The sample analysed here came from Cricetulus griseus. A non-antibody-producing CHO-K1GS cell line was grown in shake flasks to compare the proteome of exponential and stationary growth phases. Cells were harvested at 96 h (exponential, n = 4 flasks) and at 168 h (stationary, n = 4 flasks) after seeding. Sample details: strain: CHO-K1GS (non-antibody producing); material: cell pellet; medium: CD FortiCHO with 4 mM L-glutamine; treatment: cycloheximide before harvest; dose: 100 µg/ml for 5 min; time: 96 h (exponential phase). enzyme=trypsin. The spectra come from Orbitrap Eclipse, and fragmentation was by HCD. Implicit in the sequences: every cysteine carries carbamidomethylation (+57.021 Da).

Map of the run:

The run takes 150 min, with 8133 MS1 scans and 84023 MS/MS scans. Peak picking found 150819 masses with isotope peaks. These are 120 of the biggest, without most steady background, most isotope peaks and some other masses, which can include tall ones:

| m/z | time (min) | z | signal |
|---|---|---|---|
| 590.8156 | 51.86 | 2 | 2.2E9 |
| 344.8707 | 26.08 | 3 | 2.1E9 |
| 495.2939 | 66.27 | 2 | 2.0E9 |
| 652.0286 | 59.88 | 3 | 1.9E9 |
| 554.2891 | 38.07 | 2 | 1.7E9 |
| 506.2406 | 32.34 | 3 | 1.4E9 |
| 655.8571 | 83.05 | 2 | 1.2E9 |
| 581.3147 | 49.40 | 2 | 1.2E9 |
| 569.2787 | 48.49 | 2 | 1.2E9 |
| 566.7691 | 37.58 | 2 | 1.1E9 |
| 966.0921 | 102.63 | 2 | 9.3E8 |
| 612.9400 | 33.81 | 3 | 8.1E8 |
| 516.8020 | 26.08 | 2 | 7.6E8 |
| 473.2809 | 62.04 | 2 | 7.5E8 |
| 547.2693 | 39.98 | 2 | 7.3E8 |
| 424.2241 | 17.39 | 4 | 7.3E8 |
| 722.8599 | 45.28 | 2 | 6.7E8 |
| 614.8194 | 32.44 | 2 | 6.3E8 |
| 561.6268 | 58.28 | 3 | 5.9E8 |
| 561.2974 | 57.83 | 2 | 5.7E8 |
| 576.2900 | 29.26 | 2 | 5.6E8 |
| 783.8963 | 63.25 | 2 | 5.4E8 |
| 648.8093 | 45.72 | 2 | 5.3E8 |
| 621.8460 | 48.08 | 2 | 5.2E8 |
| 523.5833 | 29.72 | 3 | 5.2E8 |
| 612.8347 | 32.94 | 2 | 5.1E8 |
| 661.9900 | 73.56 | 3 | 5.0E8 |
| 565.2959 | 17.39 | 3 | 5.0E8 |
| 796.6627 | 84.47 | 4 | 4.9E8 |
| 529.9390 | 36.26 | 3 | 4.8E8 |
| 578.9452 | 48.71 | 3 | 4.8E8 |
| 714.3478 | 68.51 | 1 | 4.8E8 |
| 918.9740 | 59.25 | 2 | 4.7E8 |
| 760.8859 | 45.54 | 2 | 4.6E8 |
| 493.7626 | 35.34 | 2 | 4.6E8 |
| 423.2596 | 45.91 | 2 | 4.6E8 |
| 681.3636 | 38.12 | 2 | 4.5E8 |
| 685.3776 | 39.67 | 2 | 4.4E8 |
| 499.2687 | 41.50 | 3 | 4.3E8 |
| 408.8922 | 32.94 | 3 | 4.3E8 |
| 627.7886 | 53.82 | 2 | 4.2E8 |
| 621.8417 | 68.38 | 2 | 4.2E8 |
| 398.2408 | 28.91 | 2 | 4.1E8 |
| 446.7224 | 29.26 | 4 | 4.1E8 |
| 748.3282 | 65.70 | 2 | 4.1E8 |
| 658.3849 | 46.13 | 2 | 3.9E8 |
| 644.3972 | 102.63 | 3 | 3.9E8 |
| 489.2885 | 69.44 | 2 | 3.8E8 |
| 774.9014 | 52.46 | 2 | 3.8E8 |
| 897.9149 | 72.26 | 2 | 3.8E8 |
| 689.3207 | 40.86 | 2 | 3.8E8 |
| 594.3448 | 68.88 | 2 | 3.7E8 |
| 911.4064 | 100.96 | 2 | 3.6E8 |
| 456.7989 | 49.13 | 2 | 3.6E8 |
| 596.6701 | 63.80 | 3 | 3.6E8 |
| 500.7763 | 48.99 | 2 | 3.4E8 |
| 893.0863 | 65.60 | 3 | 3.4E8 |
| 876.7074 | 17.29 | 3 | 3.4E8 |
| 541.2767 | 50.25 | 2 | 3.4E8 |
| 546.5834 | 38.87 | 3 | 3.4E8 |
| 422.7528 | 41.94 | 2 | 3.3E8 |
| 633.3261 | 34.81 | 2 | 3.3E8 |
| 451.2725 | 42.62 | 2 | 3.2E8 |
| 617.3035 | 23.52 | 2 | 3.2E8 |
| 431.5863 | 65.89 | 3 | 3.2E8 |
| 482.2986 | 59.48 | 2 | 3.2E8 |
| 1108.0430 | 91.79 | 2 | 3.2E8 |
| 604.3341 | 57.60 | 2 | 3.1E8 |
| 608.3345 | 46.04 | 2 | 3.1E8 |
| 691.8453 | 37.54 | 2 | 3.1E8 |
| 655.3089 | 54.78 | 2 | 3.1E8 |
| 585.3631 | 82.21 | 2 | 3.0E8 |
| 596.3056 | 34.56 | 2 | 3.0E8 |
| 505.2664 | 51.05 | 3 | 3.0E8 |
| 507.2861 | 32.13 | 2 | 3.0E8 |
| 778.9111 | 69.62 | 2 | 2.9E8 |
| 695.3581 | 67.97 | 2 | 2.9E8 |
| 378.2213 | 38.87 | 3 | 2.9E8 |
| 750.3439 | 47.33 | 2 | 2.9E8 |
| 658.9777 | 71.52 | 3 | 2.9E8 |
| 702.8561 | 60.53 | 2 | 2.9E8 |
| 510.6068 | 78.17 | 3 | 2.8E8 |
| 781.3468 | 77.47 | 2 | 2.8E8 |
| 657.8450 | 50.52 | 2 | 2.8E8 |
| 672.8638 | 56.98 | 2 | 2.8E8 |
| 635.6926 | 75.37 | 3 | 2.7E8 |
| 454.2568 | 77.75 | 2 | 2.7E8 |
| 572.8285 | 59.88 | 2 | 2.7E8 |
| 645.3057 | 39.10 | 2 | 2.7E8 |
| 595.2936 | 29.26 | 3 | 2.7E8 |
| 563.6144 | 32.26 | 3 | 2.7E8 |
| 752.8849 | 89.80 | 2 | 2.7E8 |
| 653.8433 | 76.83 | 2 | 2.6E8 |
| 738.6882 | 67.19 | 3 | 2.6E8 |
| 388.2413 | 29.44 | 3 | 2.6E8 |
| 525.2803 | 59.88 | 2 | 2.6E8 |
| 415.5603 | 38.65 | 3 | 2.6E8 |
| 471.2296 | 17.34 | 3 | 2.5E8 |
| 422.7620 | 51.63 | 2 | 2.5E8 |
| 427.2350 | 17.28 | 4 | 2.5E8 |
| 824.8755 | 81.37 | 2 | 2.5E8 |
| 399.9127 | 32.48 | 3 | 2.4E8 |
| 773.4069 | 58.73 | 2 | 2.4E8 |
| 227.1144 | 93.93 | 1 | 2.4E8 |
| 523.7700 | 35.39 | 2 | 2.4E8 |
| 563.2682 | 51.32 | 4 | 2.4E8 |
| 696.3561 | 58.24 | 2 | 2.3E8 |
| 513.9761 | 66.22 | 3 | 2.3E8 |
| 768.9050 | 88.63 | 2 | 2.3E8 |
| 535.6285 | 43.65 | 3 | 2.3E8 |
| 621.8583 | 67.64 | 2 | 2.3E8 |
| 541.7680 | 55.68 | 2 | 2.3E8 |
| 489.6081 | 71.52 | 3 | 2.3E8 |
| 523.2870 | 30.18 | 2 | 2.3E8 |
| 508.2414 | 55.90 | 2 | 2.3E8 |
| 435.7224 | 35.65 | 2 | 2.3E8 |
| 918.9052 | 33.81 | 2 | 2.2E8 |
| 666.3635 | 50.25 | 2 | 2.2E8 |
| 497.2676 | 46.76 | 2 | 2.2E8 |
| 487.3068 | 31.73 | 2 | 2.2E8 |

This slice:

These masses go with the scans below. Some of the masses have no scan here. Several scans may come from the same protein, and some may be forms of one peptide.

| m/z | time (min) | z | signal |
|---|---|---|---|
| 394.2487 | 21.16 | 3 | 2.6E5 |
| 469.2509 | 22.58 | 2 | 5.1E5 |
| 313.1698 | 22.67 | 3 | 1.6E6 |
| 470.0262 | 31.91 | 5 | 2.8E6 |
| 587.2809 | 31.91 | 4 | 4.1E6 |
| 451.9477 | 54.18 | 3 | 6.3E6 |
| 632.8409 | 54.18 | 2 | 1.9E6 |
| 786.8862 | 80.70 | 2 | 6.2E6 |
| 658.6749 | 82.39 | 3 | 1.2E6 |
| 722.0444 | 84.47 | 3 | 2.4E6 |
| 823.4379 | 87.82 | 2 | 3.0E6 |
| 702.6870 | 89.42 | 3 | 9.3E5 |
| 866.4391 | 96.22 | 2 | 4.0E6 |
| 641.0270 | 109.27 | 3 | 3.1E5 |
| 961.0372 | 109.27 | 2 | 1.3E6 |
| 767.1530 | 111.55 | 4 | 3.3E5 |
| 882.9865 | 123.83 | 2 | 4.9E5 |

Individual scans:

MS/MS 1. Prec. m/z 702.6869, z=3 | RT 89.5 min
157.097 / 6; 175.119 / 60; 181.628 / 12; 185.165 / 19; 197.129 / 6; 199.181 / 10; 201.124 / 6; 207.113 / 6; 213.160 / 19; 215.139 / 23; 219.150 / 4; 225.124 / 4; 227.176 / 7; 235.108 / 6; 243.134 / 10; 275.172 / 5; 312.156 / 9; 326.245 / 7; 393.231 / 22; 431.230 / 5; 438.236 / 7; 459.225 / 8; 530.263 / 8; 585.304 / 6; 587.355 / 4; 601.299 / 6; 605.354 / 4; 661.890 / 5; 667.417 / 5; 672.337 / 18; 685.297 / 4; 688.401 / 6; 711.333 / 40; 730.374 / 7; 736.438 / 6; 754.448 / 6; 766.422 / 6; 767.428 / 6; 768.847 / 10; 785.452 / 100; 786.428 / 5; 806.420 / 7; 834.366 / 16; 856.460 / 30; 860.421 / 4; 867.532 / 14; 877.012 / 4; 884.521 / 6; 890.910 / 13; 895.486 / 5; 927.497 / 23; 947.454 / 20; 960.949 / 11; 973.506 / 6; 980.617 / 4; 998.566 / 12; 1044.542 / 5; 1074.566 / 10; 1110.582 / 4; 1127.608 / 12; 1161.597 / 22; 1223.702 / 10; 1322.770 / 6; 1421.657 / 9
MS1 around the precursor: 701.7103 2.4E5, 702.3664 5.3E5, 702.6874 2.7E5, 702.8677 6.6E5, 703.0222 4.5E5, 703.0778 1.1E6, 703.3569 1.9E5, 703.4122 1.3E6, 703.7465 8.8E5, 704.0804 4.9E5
Fragment assignments:
| m/z | ion |
|---|---|
| 711.333 | y12²⁺ |
| 947.454 | y16²⁺ |
| 213.160 | b2 |
| 185.165 | a2 |
| 834.366 | y14²⁺ |
| 890.910 | y15²⁺ |
| 768.847 | y13²⁺ |
| 1421.657 | y12 |
| 326.245 | b3 |
| 601.299 | y5-NH3 |
| 1044.542 | b9 |
Rank 1: IVIIMDPFDDDLTERGEK
Match probability: 90%
Alternatives: -
Looks chimeric with: SLKPGALSIIENVPTIEGLR (3+), giving y1 175.119, b2 201.124, y5 587.355, b7 667.417, y6 688.401, b8 754.448, y7 785.452, b9 867.532, y8 884.521, b10 980.617, y9 998.566, y10 1127.608, b12 1223.702, b13 1322.770

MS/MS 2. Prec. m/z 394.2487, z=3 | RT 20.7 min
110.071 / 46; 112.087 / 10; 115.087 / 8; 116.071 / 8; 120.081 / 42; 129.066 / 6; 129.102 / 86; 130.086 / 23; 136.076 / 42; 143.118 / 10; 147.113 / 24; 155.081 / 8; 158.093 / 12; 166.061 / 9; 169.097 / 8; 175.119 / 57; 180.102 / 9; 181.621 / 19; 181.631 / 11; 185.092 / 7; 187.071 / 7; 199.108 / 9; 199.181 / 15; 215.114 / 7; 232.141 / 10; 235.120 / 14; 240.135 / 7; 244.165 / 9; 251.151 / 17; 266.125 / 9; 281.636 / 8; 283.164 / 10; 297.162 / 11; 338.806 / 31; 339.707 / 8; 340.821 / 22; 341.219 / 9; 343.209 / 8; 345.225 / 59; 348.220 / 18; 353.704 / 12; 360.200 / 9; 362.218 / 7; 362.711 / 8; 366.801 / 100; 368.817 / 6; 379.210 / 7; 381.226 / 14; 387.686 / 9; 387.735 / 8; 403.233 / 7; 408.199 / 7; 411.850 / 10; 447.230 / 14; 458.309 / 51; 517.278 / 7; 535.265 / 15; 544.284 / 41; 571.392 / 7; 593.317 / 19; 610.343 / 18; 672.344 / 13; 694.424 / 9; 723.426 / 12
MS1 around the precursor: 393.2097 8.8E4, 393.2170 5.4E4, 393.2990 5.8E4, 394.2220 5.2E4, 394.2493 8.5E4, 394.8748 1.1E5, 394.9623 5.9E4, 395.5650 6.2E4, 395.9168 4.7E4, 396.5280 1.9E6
Fragment assignments:
| m/z | ion |
|---|---|
| 345.225 | y3 |
| 175.119 | y1 |
| 458.309 | y4 |
| 593.317 | b5-NH3 |
| 610.343 | b5 |
| 353.704 | b6-NH3²⁺ |
| 723.426 | b6 |
| 158.093 | y1-NH3 |
| 297.162 | b5-NH3²⁺ |
| 232.141 | y2 |
| 112.087 | R-NH3 immonium |
| 341.219 | int NLI |
| 215.114 | y2-NH3 |
| 571.392 | y5 |
| 362.218 | b6²⁺ |
Rank 1: KRPNNLIIGR
Match probability: 99%
Alternatives: -
Looks chimeric with: IM[+15.9949]IHQPSGGAR (3+), giving y4 360.200, y5 447.230, y6 544.284, y7 672.344

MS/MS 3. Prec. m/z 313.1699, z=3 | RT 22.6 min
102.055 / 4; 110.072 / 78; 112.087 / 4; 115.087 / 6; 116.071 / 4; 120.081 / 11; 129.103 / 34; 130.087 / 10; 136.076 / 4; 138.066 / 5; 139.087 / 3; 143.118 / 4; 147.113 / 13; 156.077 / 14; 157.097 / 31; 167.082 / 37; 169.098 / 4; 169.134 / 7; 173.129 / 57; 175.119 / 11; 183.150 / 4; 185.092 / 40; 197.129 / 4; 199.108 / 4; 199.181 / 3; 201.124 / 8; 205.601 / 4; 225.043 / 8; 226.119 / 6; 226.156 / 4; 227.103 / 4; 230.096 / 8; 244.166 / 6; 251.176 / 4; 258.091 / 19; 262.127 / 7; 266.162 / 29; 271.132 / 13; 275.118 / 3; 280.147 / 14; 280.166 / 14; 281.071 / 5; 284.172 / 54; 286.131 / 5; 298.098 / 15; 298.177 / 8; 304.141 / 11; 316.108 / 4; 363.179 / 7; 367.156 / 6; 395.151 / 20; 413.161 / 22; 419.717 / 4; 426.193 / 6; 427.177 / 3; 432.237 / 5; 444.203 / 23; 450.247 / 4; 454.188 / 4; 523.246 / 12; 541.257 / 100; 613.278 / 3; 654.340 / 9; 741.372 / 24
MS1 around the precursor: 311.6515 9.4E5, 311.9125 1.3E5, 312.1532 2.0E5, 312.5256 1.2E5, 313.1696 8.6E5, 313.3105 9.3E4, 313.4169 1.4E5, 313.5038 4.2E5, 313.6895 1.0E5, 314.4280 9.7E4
Fragment assignments:
| m/z | ion |
|---|---|
| 541.257 | y4 |
| 110.072 | H immonium |
| 284.172 | y2 |
| 129.103 | y1-H2O |
| 266.162 | y2-H2O |
| 741.372 | y6 |
| 444.203 | y3 |
| 395.151 | int PCH |
| 280.147 | y7³⁺ |
| 280.166 | int PSL-H2O |
| 147.113 | y1 |
| 271.132 | y4²⁺ |
| 523.246 | y4-H2O |
| 130.087 | y1-NH3 |
| 298.177 | int PSL |
| 169.134 | a2 |
| 426.193 | y3-H2O |
| 197.129 | b2 |
| 419.717 | y7²⁺ |
| 427.177 | y3-NH3 |
Rank 1: VPSLPCHK
Match probability: 99%
Alternatives: -

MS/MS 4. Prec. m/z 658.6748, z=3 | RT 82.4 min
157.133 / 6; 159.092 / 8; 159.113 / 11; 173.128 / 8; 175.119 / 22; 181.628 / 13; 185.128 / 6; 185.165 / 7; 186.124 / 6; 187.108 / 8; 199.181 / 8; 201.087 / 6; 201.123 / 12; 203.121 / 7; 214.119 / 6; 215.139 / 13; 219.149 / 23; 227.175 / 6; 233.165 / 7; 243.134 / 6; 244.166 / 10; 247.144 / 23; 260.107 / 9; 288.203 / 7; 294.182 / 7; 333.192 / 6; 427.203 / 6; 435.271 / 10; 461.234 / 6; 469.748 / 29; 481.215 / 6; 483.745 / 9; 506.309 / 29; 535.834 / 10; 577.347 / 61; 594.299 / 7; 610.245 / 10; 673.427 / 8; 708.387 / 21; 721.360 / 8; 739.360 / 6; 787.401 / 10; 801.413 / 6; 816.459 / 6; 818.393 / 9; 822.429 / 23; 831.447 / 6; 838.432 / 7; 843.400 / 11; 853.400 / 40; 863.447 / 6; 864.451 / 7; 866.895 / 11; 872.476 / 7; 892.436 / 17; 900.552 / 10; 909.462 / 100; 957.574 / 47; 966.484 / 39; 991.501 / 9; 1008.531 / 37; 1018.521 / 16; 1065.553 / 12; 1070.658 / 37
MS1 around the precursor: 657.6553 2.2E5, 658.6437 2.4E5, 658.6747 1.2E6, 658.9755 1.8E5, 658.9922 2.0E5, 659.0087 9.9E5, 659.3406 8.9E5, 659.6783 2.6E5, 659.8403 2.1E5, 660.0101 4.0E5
Fragment assignments:
| m/z | ion |
|---|---|
| 909.462 | y8 |
| 577.347 | y5 |
| 853.400 | b8 |
| 966.484 | b9 |
| 1008.531 | y9 |
| 506.309 | y4 |
| 822.429 | y7 |
| 175.119 | y1 |
| 708.387 | y6 |
| 892.436 | y8-NH3 |
| 215.139 | int IT |
| 1065.553 | b10 |
| 159.113 | int VS-CO |
| 435.271 | y3 |
| 483.745 | b9²⁺ |
| 260.107 | b3 |
| 991.501 | y9-NH3 |
| 187.108 | int VS |
| 288.203 | y2 |
| 801.413 | y14²⁺ |
| 739.360 | b7 |
| 481.215 | int THQN |
| 427.203 | b8²⁺ |
Rank 1: GAMITHQNIVSNMAAFLR
Match probability: 99%
Alternatives: -

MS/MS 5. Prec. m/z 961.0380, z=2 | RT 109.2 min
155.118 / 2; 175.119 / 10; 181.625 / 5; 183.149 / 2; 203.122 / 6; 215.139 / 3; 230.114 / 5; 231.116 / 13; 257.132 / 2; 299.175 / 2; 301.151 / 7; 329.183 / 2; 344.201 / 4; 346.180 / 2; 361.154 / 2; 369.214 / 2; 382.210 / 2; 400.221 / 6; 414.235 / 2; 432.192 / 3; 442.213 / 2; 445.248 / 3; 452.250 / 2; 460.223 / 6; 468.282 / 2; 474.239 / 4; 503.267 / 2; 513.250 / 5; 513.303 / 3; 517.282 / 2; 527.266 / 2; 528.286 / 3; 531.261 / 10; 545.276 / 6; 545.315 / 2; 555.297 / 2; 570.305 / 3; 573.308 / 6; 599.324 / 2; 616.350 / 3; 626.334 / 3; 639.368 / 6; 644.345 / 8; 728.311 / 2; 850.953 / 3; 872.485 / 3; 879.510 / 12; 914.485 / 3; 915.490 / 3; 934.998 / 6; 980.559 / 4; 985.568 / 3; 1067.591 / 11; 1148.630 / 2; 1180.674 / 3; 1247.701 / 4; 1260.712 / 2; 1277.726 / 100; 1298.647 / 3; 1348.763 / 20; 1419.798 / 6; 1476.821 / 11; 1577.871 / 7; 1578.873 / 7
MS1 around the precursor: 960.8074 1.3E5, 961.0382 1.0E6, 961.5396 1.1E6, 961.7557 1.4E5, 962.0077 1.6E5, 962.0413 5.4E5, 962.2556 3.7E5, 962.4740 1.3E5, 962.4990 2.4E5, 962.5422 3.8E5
Fragment assignments:
| m/z | ion |
|---|---|
| 1277.726 | y11 |
| 1348.763 | y12 |
| 231.116 | b2 |
| 879.510 | y7 |
| 1067.591 | y9 |
| 1476.821 | y14 |
| 175.119 | y1 |
| 644.345 | b7 |
| 1578.873 | y15 iso1 |
| 301.151 | int TGAA |
| 1577.871 | y15 |
| 573.308 | b6 |
| 203.122 | a2 |
| 639.368 | y11²⁺ |
| 1419.798 | y13 |
| 230.114 | int TGA |
| 980.559 | y8 |
| 344.201 | b3 |
| 616.350 | a7 |
| 1180.674 | y10 |
| 445.248 | b4 |
| 626.334 | b7-H2O |
| 215.139 | int IT |
| 570.305 | y4 |
| 555.297 | b6-H2O |
| 545.315 | a6 |
| 369.214 | int APIS |
| 346.180 | int MIT |
Rank 1: VMITGAAPISTPVLTFFR
Match probability: 99%
Alternatives: -

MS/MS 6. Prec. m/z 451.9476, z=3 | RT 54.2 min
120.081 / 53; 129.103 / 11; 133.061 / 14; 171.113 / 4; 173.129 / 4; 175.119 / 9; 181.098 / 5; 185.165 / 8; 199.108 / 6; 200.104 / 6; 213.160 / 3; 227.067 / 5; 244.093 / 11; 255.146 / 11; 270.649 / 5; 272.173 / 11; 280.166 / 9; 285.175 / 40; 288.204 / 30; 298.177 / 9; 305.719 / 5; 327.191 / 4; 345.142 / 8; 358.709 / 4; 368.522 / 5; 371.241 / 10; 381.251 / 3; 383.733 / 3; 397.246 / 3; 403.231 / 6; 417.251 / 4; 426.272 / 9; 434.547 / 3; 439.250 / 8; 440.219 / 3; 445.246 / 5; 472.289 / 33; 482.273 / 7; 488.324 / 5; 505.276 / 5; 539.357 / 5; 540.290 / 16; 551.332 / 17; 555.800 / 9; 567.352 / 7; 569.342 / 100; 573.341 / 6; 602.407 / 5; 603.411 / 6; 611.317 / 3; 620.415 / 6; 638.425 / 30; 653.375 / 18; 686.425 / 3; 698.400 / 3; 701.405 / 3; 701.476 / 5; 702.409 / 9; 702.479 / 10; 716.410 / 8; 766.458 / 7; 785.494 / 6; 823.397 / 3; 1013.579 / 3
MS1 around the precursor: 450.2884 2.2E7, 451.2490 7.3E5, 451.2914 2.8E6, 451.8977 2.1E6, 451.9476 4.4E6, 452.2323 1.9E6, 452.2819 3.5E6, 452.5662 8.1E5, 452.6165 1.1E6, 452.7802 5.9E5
Fragment assignments:
| m/z | ion |
|---|---|
| 569.342 | y5 |
| 120.081 | F immonium |
| 285.175 | y5²⁺ |
| 472.289 | y4 |
| 638.425 | b6 |
| 551.332 | y5-H2O |
| 255.146 | y2-NH3 |
| 272.173 | y2 |
| 371.241 | y3 |
| 426.272 | int KPTV |
| 298.177 | int PTV |
| 175.119 | y1 |
| 280.166 | int PTV-H2O |
| 185.165 | a2 |
| 716.410 | y6 |
| 199.108 | int PT |
| 785.494 | b7 |
| 620.415 | b6-H2O |
| 539.357 | b5 |
| 445.246 | int PTVF |
| 181.098 | int PT-H2O |
| 171.113 | int PT-CO |
| 358.709 | y6²⁺ |
| 213.160 | b2 |
| 1013.579 | y9 |
| 698.400 | y6-H2O |
Rank 1: VLKPTVFPTVPR
Match probability: 99%
Alternatives: -
Looks chimeric with: DQTDQILHDIR (3+), giving b2 244.093, y2 288.204, b3 345.142, y3 403.231, y4 540.290, y5 653.375, y6 766.458

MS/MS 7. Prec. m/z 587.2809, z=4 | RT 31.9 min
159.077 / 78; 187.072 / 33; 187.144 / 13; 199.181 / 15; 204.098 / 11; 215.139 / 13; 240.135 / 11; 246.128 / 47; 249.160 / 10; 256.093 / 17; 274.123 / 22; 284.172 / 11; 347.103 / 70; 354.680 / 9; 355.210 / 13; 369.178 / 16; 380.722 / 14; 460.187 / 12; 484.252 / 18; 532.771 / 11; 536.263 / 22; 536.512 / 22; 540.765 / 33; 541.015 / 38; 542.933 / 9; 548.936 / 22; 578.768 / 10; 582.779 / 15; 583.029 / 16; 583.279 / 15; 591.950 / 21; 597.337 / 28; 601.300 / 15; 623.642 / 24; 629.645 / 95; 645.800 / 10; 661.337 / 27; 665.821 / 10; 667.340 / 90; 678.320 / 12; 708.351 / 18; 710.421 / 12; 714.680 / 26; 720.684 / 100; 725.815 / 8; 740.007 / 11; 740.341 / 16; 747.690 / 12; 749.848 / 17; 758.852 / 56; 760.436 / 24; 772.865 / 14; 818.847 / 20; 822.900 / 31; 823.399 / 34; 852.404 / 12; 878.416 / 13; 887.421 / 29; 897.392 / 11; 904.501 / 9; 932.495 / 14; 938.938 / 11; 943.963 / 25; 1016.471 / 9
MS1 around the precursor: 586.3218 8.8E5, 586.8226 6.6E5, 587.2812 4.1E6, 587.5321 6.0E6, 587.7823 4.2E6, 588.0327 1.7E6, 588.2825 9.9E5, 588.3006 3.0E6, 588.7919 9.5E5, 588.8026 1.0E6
Fragment assignments:
| m/z | ion |
|---|---|
| 720.684 | y18³⁺ |
| 629.645 | y16³⁺ |
| 667.340 | y17³⁺ |
| 159.077 | a2 |
| 347.103 | b3 |
| 758.852 | y13²⁺ |
| 246.128 | int CI-CO |
| 541.015 | y18⁴⁺ iso1 |
| 823.399 | y14²⁺ iso1 |
| 540.765 | y18⁴⁺ |
| 187.072 | b2 |
| 822.900 | y14²⁺ |
| 597.337 | y5 |
| 943.963 | y16²⁺ |
| 548.936 | y14³⁺ |
| 274.123 | int CI |
| 591.950 | y15³⁺ |
| 818.847 | b14²⁺ |
| 484.252 | y4 |
| 749.848 | y13-H2O²⁺ |
| 583.029 | precursor-NH3⁴⁺ |
| 583.279 | precursor-NH3⁴⁺ iso1 |
| 582.779 | precursor-H2O⁴⁺ |
| 601.300 | y10²⁺ |
| 355.210 | y3 |
| 878.416 | y15-H2O²⁺ |
| 710.421 | y6 |
| 460.187 | b4 |
| 284.172 | y2 |
| 532.771 | y9²⁺ |
| 665.821 | y11²⁺ |
| 1016.471 | b9 |
| 904.501 | y8 |
Rank 1: DACIIEKGEEHCGHLIEAHK
Match probability: 99%
Alternatives: -

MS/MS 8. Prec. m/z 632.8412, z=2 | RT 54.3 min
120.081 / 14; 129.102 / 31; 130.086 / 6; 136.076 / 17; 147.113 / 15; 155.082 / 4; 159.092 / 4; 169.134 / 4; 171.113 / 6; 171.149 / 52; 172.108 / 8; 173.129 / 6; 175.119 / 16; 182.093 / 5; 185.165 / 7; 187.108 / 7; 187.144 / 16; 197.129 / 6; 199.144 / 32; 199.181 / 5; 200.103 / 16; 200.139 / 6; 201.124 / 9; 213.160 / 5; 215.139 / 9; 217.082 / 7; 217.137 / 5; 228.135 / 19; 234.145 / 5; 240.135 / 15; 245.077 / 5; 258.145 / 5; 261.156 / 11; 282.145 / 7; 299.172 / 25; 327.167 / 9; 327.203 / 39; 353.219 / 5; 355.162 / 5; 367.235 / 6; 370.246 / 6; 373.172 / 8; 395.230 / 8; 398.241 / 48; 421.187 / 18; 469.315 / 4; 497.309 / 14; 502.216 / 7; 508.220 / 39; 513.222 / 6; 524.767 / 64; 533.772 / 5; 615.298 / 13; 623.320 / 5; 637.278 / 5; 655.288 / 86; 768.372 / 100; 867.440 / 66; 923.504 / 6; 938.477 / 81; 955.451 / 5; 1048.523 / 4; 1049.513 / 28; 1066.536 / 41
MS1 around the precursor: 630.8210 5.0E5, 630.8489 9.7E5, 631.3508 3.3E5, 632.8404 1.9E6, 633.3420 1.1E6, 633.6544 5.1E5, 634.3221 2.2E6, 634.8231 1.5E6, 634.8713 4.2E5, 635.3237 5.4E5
Fragment assignments:
| m/z | ion |
|---|---|
| 768.372 | y7 |
| 655.288 | y6 |
| 938.477 | y9 |
| 867.440 | y8 |
| 524.767 | y10-H2O²⁺ |
| 171.149 | a2 |
| 398.241 | b4 |
| 1066.536 | y10 |
| 508.220 | y5 |
| 327.203 | b3 |
| 199.144 | b2 |
| 129.102 | y1-H2O |
| 1049.513 | y10-NH3 |
| 299.172 | int VQA |
| 228.135 | int VQ |
| 421.187 | y4 |
| 200.103 | int QA |
| 147.113 | y1 |
| 497.309 | b5 |
| 120.081 | F immonium |
| 261.156 | y3 |
| 172.108 | int QA-CO |
| 185.165 | int VI-CO |
| 187.108 | y2-NH3 |
| 171.113 | int AV |
| 370.246 | a4 |
| 130.086 | y1-NH3 |
| 200.139 | int VQ-CO |
| 637.278 | y6-H2O |
| 533.772 | y10²⁺ |
| 213.160 | int VI |
| 469.315 | a5 |
| 1048.523 | y10-H2O |
Rank 1: VVQAVIFSCGGK
Match probability: 99%
Alternatives: -

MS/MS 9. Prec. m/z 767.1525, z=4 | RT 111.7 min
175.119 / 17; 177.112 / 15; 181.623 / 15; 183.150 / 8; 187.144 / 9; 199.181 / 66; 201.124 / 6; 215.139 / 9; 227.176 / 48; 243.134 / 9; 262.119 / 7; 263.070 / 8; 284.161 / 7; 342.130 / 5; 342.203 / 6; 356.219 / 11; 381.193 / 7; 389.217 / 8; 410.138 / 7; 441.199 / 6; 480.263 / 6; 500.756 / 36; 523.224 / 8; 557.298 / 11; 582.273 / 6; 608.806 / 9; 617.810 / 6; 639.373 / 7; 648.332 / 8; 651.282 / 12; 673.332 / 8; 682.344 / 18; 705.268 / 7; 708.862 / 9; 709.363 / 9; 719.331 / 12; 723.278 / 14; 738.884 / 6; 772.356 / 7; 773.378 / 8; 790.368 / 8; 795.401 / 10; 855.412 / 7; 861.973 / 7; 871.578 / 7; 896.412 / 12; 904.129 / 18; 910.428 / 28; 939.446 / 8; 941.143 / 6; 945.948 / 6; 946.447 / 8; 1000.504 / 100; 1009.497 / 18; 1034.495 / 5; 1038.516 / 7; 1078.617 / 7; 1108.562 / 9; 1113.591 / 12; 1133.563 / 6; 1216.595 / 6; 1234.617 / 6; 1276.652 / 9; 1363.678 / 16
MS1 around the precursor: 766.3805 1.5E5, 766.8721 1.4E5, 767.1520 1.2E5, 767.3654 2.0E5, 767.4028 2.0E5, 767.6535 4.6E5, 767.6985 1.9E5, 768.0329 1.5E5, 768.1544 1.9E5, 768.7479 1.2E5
Fragment assignments:
| m/z | ion |
|---|---|
| 1000.504 | y8 |
| 199.181 | a2 |
| 227.176 | b2 |
| 500.756 | y8²⁺ |
| 904.129 | y23³⁺ |
| 682.344 | y11²⁺ |
| 1009.497 | y17²⁺ |
| 175.119 | y1 |
| 1363.678 | y11 |
| 719.331 | y5 |
| 1113.591 | y9 |
| 557.298 | y9²⁺ |
| 356.219 | b3 |
| 243.134 | int LE |
| 215.139 | int TI |
| 1108.562 | y19²⁺ |
| 1276.652 | y10 |
| 187.144 | int TI-CO |
| 790.368 | y6 |
| 673.332 | y17³⁺ |
| 772.356 | y6-H2O |
| 582.273 | y4 |
| 738.884 | y12²⁺ |
| 441.199 | int PEDV |
| 201.124 | int VT |
| 342.130 | int PED |
Rank 1: LLEPIFHPTPEDVTISYLPLAHMFER
Match probability: 99%
Alternatives: -

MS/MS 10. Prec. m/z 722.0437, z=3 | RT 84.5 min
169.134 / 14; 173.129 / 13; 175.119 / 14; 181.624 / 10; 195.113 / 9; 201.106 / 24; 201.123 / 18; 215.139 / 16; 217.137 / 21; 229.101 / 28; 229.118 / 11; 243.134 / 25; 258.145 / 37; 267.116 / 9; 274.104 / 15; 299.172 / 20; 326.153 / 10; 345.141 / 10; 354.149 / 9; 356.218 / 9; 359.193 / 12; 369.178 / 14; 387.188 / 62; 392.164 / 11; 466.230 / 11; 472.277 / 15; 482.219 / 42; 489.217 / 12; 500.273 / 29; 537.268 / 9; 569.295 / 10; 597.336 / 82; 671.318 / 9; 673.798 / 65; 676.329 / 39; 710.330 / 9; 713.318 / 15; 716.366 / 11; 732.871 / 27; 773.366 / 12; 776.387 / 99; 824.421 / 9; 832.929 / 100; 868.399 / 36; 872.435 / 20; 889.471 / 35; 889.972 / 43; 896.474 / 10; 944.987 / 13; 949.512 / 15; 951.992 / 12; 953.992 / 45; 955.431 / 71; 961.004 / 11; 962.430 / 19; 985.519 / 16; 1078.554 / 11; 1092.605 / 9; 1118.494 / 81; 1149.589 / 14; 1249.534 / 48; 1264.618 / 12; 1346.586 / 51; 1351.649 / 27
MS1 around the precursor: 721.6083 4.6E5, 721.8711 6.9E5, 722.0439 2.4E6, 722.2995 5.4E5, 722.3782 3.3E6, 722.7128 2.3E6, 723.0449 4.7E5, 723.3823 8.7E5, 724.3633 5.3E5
Fragment assignments:
| m/z | ion |
|---|---|
| 832.929 | y15²⁺ |
| 776.387 | y14²⁺ |
| 387.188 | b4 |
| 953.992 | y17²⁺ |
| 889.972 | y16²⁺ iso1 |
| 676.329 | y12²⁺ |
| 258.145 | b3 |
| 889.471 | y16²⁺ |
| 500.273 | b5 |
| 1351.649 | y12 |
| 732.871 | y13²⁺ |
| 274.104 | int SDA |
| 472.277 | a5 |
| 949.512 | y8 |
| 369.178 | b4-H2O |
| 1149.589 | y10 |
| 944.987 | y17-H2O²⁺ |
| 359.193 | a4 |
| 1264.618 | y11 |
| 1078.554 | y9 |
| 716.366 | precursor-NH3³⁺ |
| 824.421 | y15-NH3²⁺ |
| 356.218 | int IEI |
| 537.268 | y4 |
Rank 1: SGIEILSLSDAENLGKENFK
Match probability: 99%
Alternatives: -

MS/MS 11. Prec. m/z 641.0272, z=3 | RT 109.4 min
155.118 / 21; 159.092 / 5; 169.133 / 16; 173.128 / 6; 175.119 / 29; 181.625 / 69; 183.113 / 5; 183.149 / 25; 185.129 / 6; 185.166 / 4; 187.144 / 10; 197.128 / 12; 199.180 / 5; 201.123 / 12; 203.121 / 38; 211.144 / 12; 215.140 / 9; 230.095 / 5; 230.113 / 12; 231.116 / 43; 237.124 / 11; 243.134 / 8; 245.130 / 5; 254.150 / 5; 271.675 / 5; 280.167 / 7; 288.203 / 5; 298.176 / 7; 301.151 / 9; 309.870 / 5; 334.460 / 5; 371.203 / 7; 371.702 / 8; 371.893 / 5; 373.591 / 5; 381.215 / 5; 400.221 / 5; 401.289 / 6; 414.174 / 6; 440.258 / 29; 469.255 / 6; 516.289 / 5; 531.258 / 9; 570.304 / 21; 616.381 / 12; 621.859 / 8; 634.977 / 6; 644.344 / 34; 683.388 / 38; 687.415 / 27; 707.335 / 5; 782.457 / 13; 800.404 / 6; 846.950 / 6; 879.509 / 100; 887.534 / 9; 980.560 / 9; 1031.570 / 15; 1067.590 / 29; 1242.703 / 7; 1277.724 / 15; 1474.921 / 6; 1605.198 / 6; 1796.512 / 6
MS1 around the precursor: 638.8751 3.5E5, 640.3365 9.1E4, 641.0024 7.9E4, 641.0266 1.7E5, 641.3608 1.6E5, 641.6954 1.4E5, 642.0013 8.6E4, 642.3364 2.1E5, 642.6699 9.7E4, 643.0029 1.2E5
The same neutral mass as scan 5, at another charge and at about the same time. Shared peaks include scan 5's b2, b7, y1, y4, y7, y8, y9 and y11.
Fragment assignments:
| m/z | ion |
|---|---|
| 879.509 | y7 |
| 231.116 | b2 |
| 683.388 | y5 |
| 203.121 | a2 |
| 644.344 | b7 |
| 175.119 | y1 |
| 1067.590 | y9 |
| 440.258 | y7²⁺ |
| 183.149 | int PI-CO |
| 570.304 | y4 |
| 169.133 | int PV-CO |
| 1277.724 | y11 |
| 782.457 | y6 |
| 201.123 | int IS |
| 230.113 | int TGA |
| 211.144 | int PI |
| 197.128 | int PV |
| 187.144 | int IT-CO |
| 980.560 | y8 |
| 215.140 | int IT |
| 301.151 | int TGAA |
| 298.176 | int PIS |
| 280.167 | int PIS-H2O |
| 469.255 | y3 |
| 173.128 | int IS-CO |
| 183.113 | int IS-H2O |
| 245.130 | int MI |
Rank 1: VMITGAAPISTPVLTFFR
Match probability: 99%
Alternatives: -

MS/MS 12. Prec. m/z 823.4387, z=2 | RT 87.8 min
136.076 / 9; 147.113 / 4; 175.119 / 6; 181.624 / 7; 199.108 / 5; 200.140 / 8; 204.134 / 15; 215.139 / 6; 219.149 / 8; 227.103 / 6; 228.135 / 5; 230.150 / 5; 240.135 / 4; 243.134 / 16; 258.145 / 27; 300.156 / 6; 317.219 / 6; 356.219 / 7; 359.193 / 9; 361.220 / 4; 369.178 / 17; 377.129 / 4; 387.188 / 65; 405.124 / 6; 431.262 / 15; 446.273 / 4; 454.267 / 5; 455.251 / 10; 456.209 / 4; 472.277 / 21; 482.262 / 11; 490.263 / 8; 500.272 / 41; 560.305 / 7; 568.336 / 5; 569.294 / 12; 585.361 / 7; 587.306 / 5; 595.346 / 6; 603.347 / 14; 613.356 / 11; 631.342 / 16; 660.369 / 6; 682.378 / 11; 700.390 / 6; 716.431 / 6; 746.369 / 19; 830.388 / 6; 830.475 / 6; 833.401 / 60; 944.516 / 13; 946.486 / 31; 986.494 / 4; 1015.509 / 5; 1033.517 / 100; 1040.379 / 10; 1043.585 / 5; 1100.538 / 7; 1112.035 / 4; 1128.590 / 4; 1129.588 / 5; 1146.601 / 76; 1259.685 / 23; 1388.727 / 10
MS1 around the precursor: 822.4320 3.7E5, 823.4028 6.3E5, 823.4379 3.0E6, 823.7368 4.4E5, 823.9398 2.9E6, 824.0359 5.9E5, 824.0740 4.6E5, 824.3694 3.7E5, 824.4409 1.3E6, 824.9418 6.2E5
Relative to scan 10, this peptide measures about 518.25 Da lighter. The peaks in common include that scan's b3, b4 and b5. Moved by the same mass: that scan's y8 to 431.262 (y4 here), y9 to 560.305 (y5 here), y10 to 631.342 (y6 here), y11 to 746.369 (y7 here), y12 to 833.401 (y8 here).
Fragment assignments:
| m/z | ion |
|---|---|
| 1033.517 | y10 |
| 1146.601 | y11 |
| 387.188 | b4 |
| 833.401 | y8 |
| 500.272 | b5 |
| 946.486 | y9 |
| 258.145 | b3 |
| 1259.685 | y12 |
| 472.277 | a5 |
| 746.369 | y7 |
| 369.178 | b4-H2O |
| 243.134 | int IE |
| 631.342 | y6 |
| 431.262 | y4 |
| 204.134 | y2 |
| 482.262 | b5-H2O |
| 682.378 | b7-H2O |
| 613.356 | b6 |
| 1388.727 | y13 |
| 359.193 | a4 |
| 200.140 | int NL-CO |
| 560.305 | y5 |
| 585.361 | a6 |
| 356.219 | int IEI |
| 595.346 | b6-H2O |
| 215.139 | int IE-CO |
| 317.219 | y3 |
| 700.390 | b7 |
| 300.156 | int GIE |
| 1129.588 | y11-H2O iso1 |
| 228.135 | int NL |
| 1015.509 | y10-H2O |
| 230.150 | a3 |
| 1128.590 | y11-H2O |
| 240.135 | b3-H2O |
| 147.113 | y1 |
Rank 1: SGIEILSLSDAENLGK
Match probability: 99%
Alternatives: -

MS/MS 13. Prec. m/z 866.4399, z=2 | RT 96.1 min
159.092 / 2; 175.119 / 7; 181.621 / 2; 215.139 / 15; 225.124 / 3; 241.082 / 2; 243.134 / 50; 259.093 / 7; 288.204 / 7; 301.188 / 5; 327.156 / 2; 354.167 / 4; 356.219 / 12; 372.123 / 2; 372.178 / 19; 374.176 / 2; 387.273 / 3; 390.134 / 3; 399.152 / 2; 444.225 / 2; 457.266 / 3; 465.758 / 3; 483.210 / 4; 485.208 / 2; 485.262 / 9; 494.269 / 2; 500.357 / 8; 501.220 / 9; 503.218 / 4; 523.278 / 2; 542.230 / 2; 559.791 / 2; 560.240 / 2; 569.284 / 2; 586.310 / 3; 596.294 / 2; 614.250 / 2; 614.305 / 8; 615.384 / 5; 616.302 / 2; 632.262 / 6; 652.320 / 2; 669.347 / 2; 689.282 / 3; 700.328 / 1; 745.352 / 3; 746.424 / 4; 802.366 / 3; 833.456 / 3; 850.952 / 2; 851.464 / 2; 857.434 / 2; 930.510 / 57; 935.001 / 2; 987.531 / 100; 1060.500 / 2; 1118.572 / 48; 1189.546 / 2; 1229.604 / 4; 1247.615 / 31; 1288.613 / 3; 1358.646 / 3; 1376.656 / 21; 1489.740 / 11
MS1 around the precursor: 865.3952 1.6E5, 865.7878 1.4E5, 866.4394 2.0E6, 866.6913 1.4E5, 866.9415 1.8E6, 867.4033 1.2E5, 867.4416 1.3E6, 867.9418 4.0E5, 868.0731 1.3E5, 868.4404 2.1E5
Fragment assignments:
| m/z | ion |
|---|---|
| 987.531 | y9 |
| 930.510 | y8 |
| 243.134 | b2 |
| 1118.572 | y10 |
| 1247.615 | y11 |
| 1376.656 | y12 |
| 372.178 | int ELE |
| 215.139 | a2 |
| 356.219 | b3 |
| 1489.740 | y13 |
| 501.220 | int ELEE |
| 485.262 | b4 |
| 500.357 | y4 |
| 614.305 | b5 |
| 175.119 | y1 |
| 288.204 | y2 |
| 259.093 | int EE |
| 615.384 | y5 |
| 746.424 | y6 |
| 354.167 | int ELE-H2O |
| 1229.604 | y11-H2O |
| 503.218 | int LEEM |
| 387.273 | y3 |
| 390.134 | int EEM |
| 586.310 | a5 |
| 833.456 | y7 |
| 1358.646 | y12-H2O |
| 745.352 | b6 |
| 465.758 | y8²⁺ |
| 457.266 | a4 |
| 225.124 | b2-H2O |
| 802.366 | b7 |
| 372.123 | int EEM-H2O |
| 241.082 | int EE-H2O |
| 494.269 | y9²⁺ |
| 596.294 | b5-H2O |
| 857.434 | precursor-H2O²⁺ |
| 559.791 | y10²⁺ |
Rank 1: IELEEMGPSMDLVLR
Match probability: 99%
Alternatives: -

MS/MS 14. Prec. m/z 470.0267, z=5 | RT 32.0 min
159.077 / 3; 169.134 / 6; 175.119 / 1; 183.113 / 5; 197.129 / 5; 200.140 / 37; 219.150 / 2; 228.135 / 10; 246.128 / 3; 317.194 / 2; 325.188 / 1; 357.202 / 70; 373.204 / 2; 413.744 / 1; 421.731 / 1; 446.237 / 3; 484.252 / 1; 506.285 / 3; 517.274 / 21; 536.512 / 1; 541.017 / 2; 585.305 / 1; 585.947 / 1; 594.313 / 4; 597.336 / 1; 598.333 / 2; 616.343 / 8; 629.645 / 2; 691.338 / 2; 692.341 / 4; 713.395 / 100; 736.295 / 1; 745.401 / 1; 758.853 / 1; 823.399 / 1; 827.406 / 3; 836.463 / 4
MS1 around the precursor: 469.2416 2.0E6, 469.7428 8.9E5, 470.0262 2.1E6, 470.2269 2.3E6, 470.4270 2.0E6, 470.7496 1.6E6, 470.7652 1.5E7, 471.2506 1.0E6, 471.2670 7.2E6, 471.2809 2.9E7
The same neutral mass as scan 7, in a different charge state and at about the same time. Recurring here: that scan's y4, y5, y13²⁺ and y16³⁺.
Fragment assignments:
| m/z | ion |
|---|---|
| 159.077 | a2 |
| 629.645 | y16³⁺ |
| 484.252 | y4 |
| 758.853 | y13²⁺ |
| 597.336 | y5 |
Rank 1: DACIIEKGEEHCGHLIEAHK
Match probability: 60%
Alternatives: -
Looks chimeric with: NLPVAEAAR (2+), giving y1 175.119, b2 228.135, y3 317.194, b3 325.188, y4 446.237, y5 517.274, y6 616.343, y7 713.395

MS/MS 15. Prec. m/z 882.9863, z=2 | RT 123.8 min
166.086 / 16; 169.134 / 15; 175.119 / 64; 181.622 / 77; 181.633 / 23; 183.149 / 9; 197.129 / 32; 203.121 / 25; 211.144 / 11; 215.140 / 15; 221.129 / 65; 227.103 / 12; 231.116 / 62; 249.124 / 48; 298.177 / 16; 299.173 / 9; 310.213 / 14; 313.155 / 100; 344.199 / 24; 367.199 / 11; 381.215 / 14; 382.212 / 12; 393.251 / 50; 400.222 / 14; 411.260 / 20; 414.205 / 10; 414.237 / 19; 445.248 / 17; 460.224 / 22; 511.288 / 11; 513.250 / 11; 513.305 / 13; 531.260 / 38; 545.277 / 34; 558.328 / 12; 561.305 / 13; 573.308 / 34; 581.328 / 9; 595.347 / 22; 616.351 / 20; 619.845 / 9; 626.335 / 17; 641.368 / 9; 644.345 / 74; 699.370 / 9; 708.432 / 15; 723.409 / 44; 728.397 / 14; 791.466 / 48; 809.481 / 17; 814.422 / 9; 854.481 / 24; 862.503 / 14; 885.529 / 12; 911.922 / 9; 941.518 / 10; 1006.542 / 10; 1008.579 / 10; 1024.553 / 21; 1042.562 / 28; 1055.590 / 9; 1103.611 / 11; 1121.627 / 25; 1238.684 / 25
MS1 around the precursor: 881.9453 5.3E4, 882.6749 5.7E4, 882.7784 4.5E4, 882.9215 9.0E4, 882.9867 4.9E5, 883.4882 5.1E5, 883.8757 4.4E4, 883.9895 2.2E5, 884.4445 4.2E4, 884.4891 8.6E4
Compared with scan 11, this peptide measures about 156.10 Da lighter. The peaks in common include that scan's b2 and b7. Shifted by that mass: scan 11's y3 to 313.155 (y2 here), y4 to 414.205 (y3 here), y7 to 723.409 (y6 here), y11 to 1121.627 (y10 here).
Fragment assignments:
| m/z | ion |
|---|---|
| 313.155 | y2 |
| 644.345 | b7 |
| 231.116 | b2 |
| 723.409 | y6 |
| 573.308 | b6 |
| 1042.562 | b11 |
| 1121.627 | y10 |
| 1238.684 | b13 |
| 203.121 | a2 |
| 344.199 | b3 |
| 854.481 | b9 |
| 595.347 | int PISTPV |
| 411.260 | int TPVL |
| 616.351 | a7 |
| 445.248 | b4 |
| 626.335 | b7-H2O |
| 298.177 | int PIS |
| 166.086 | y1 |
| 310.213 | int PVL |
| 558.328 | int PVLTF |
| 1103.611 | y10-H2O |
| 941.518 | b10 |
| 414.205 | y3 |
Rank 1: VMITGAAPISTPVLTFF
Match probability: 99%
Alternatives: -

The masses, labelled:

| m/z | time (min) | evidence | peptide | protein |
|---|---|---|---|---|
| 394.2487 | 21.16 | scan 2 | KRPNNLIIGR | Rpf2 |
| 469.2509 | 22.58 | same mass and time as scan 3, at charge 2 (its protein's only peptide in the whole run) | VPSLPCHK | Trmt10c (rests on one peptide) |
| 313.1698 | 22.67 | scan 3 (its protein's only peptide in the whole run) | VPSLPCHK | Trmt10c (rests on one peptide) |
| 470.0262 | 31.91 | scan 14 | DACIIEKGEEHCGHLIEAHK (uncertain) | Cytochrome c oxidase copper chaperone (A0A8C2M6J4), if the peptide is right |
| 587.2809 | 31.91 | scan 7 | DACIIEKGEEHCGHLIEAHK | Cytochrome c oxidase copper chaperone (A0A8C2M6J4) |
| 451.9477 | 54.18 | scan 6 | VLKPTVFPTVPR | Acsl5 |
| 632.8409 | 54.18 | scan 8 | VVQAVIFSCGGK | Acsl5 |
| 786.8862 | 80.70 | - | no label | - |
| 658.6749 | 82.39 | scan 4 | GAMITHQNIVSNMAAFLR | Acsl5 |
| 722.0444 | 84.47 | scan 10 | SGIEILSLSDAENLGKENFK | Acsl5 |
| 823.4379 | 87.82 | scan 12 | SGIEILSLSDAENLGK | Acsl5 |
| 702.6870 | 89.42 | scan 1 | IVIIMDPFDDDLTERGEK | Acsl5 |
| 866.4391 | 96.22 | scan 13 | IELEEMGPSMDLVLR | Rpf2 |
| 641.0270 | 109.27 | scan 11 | VMITGAAPISTPVLTFFR | Acsl5 |
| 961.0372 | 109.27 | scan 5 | VMITGAAPISTPVLTFFR | Acsl5 |
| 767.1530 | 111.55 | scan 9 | LLEPIFHPTPEDVTISYLPLAHMFER | Acsl5 |
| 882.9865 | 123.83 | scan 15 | VMITGAAPISTPVLTFF | Acsl5 |

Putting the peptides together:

- Scans 1, 4, 5, 6, 8, 9, 10, 11, 12 and 15: 9 peptides of Long-chain-fatty-acid--CoA ligase (Acsl5, A0A8C2MK35). These scans cover residues 208-245, 270-325, 342-353 and 415-432 of its 683 residues.
- Scans 2 and 13: 2 peptides of Ribosome production factor 2 homolog (Rpf2, A0A8C2LMJ4). These scans cover residues 99-108 and 213-227 of its 307 residues.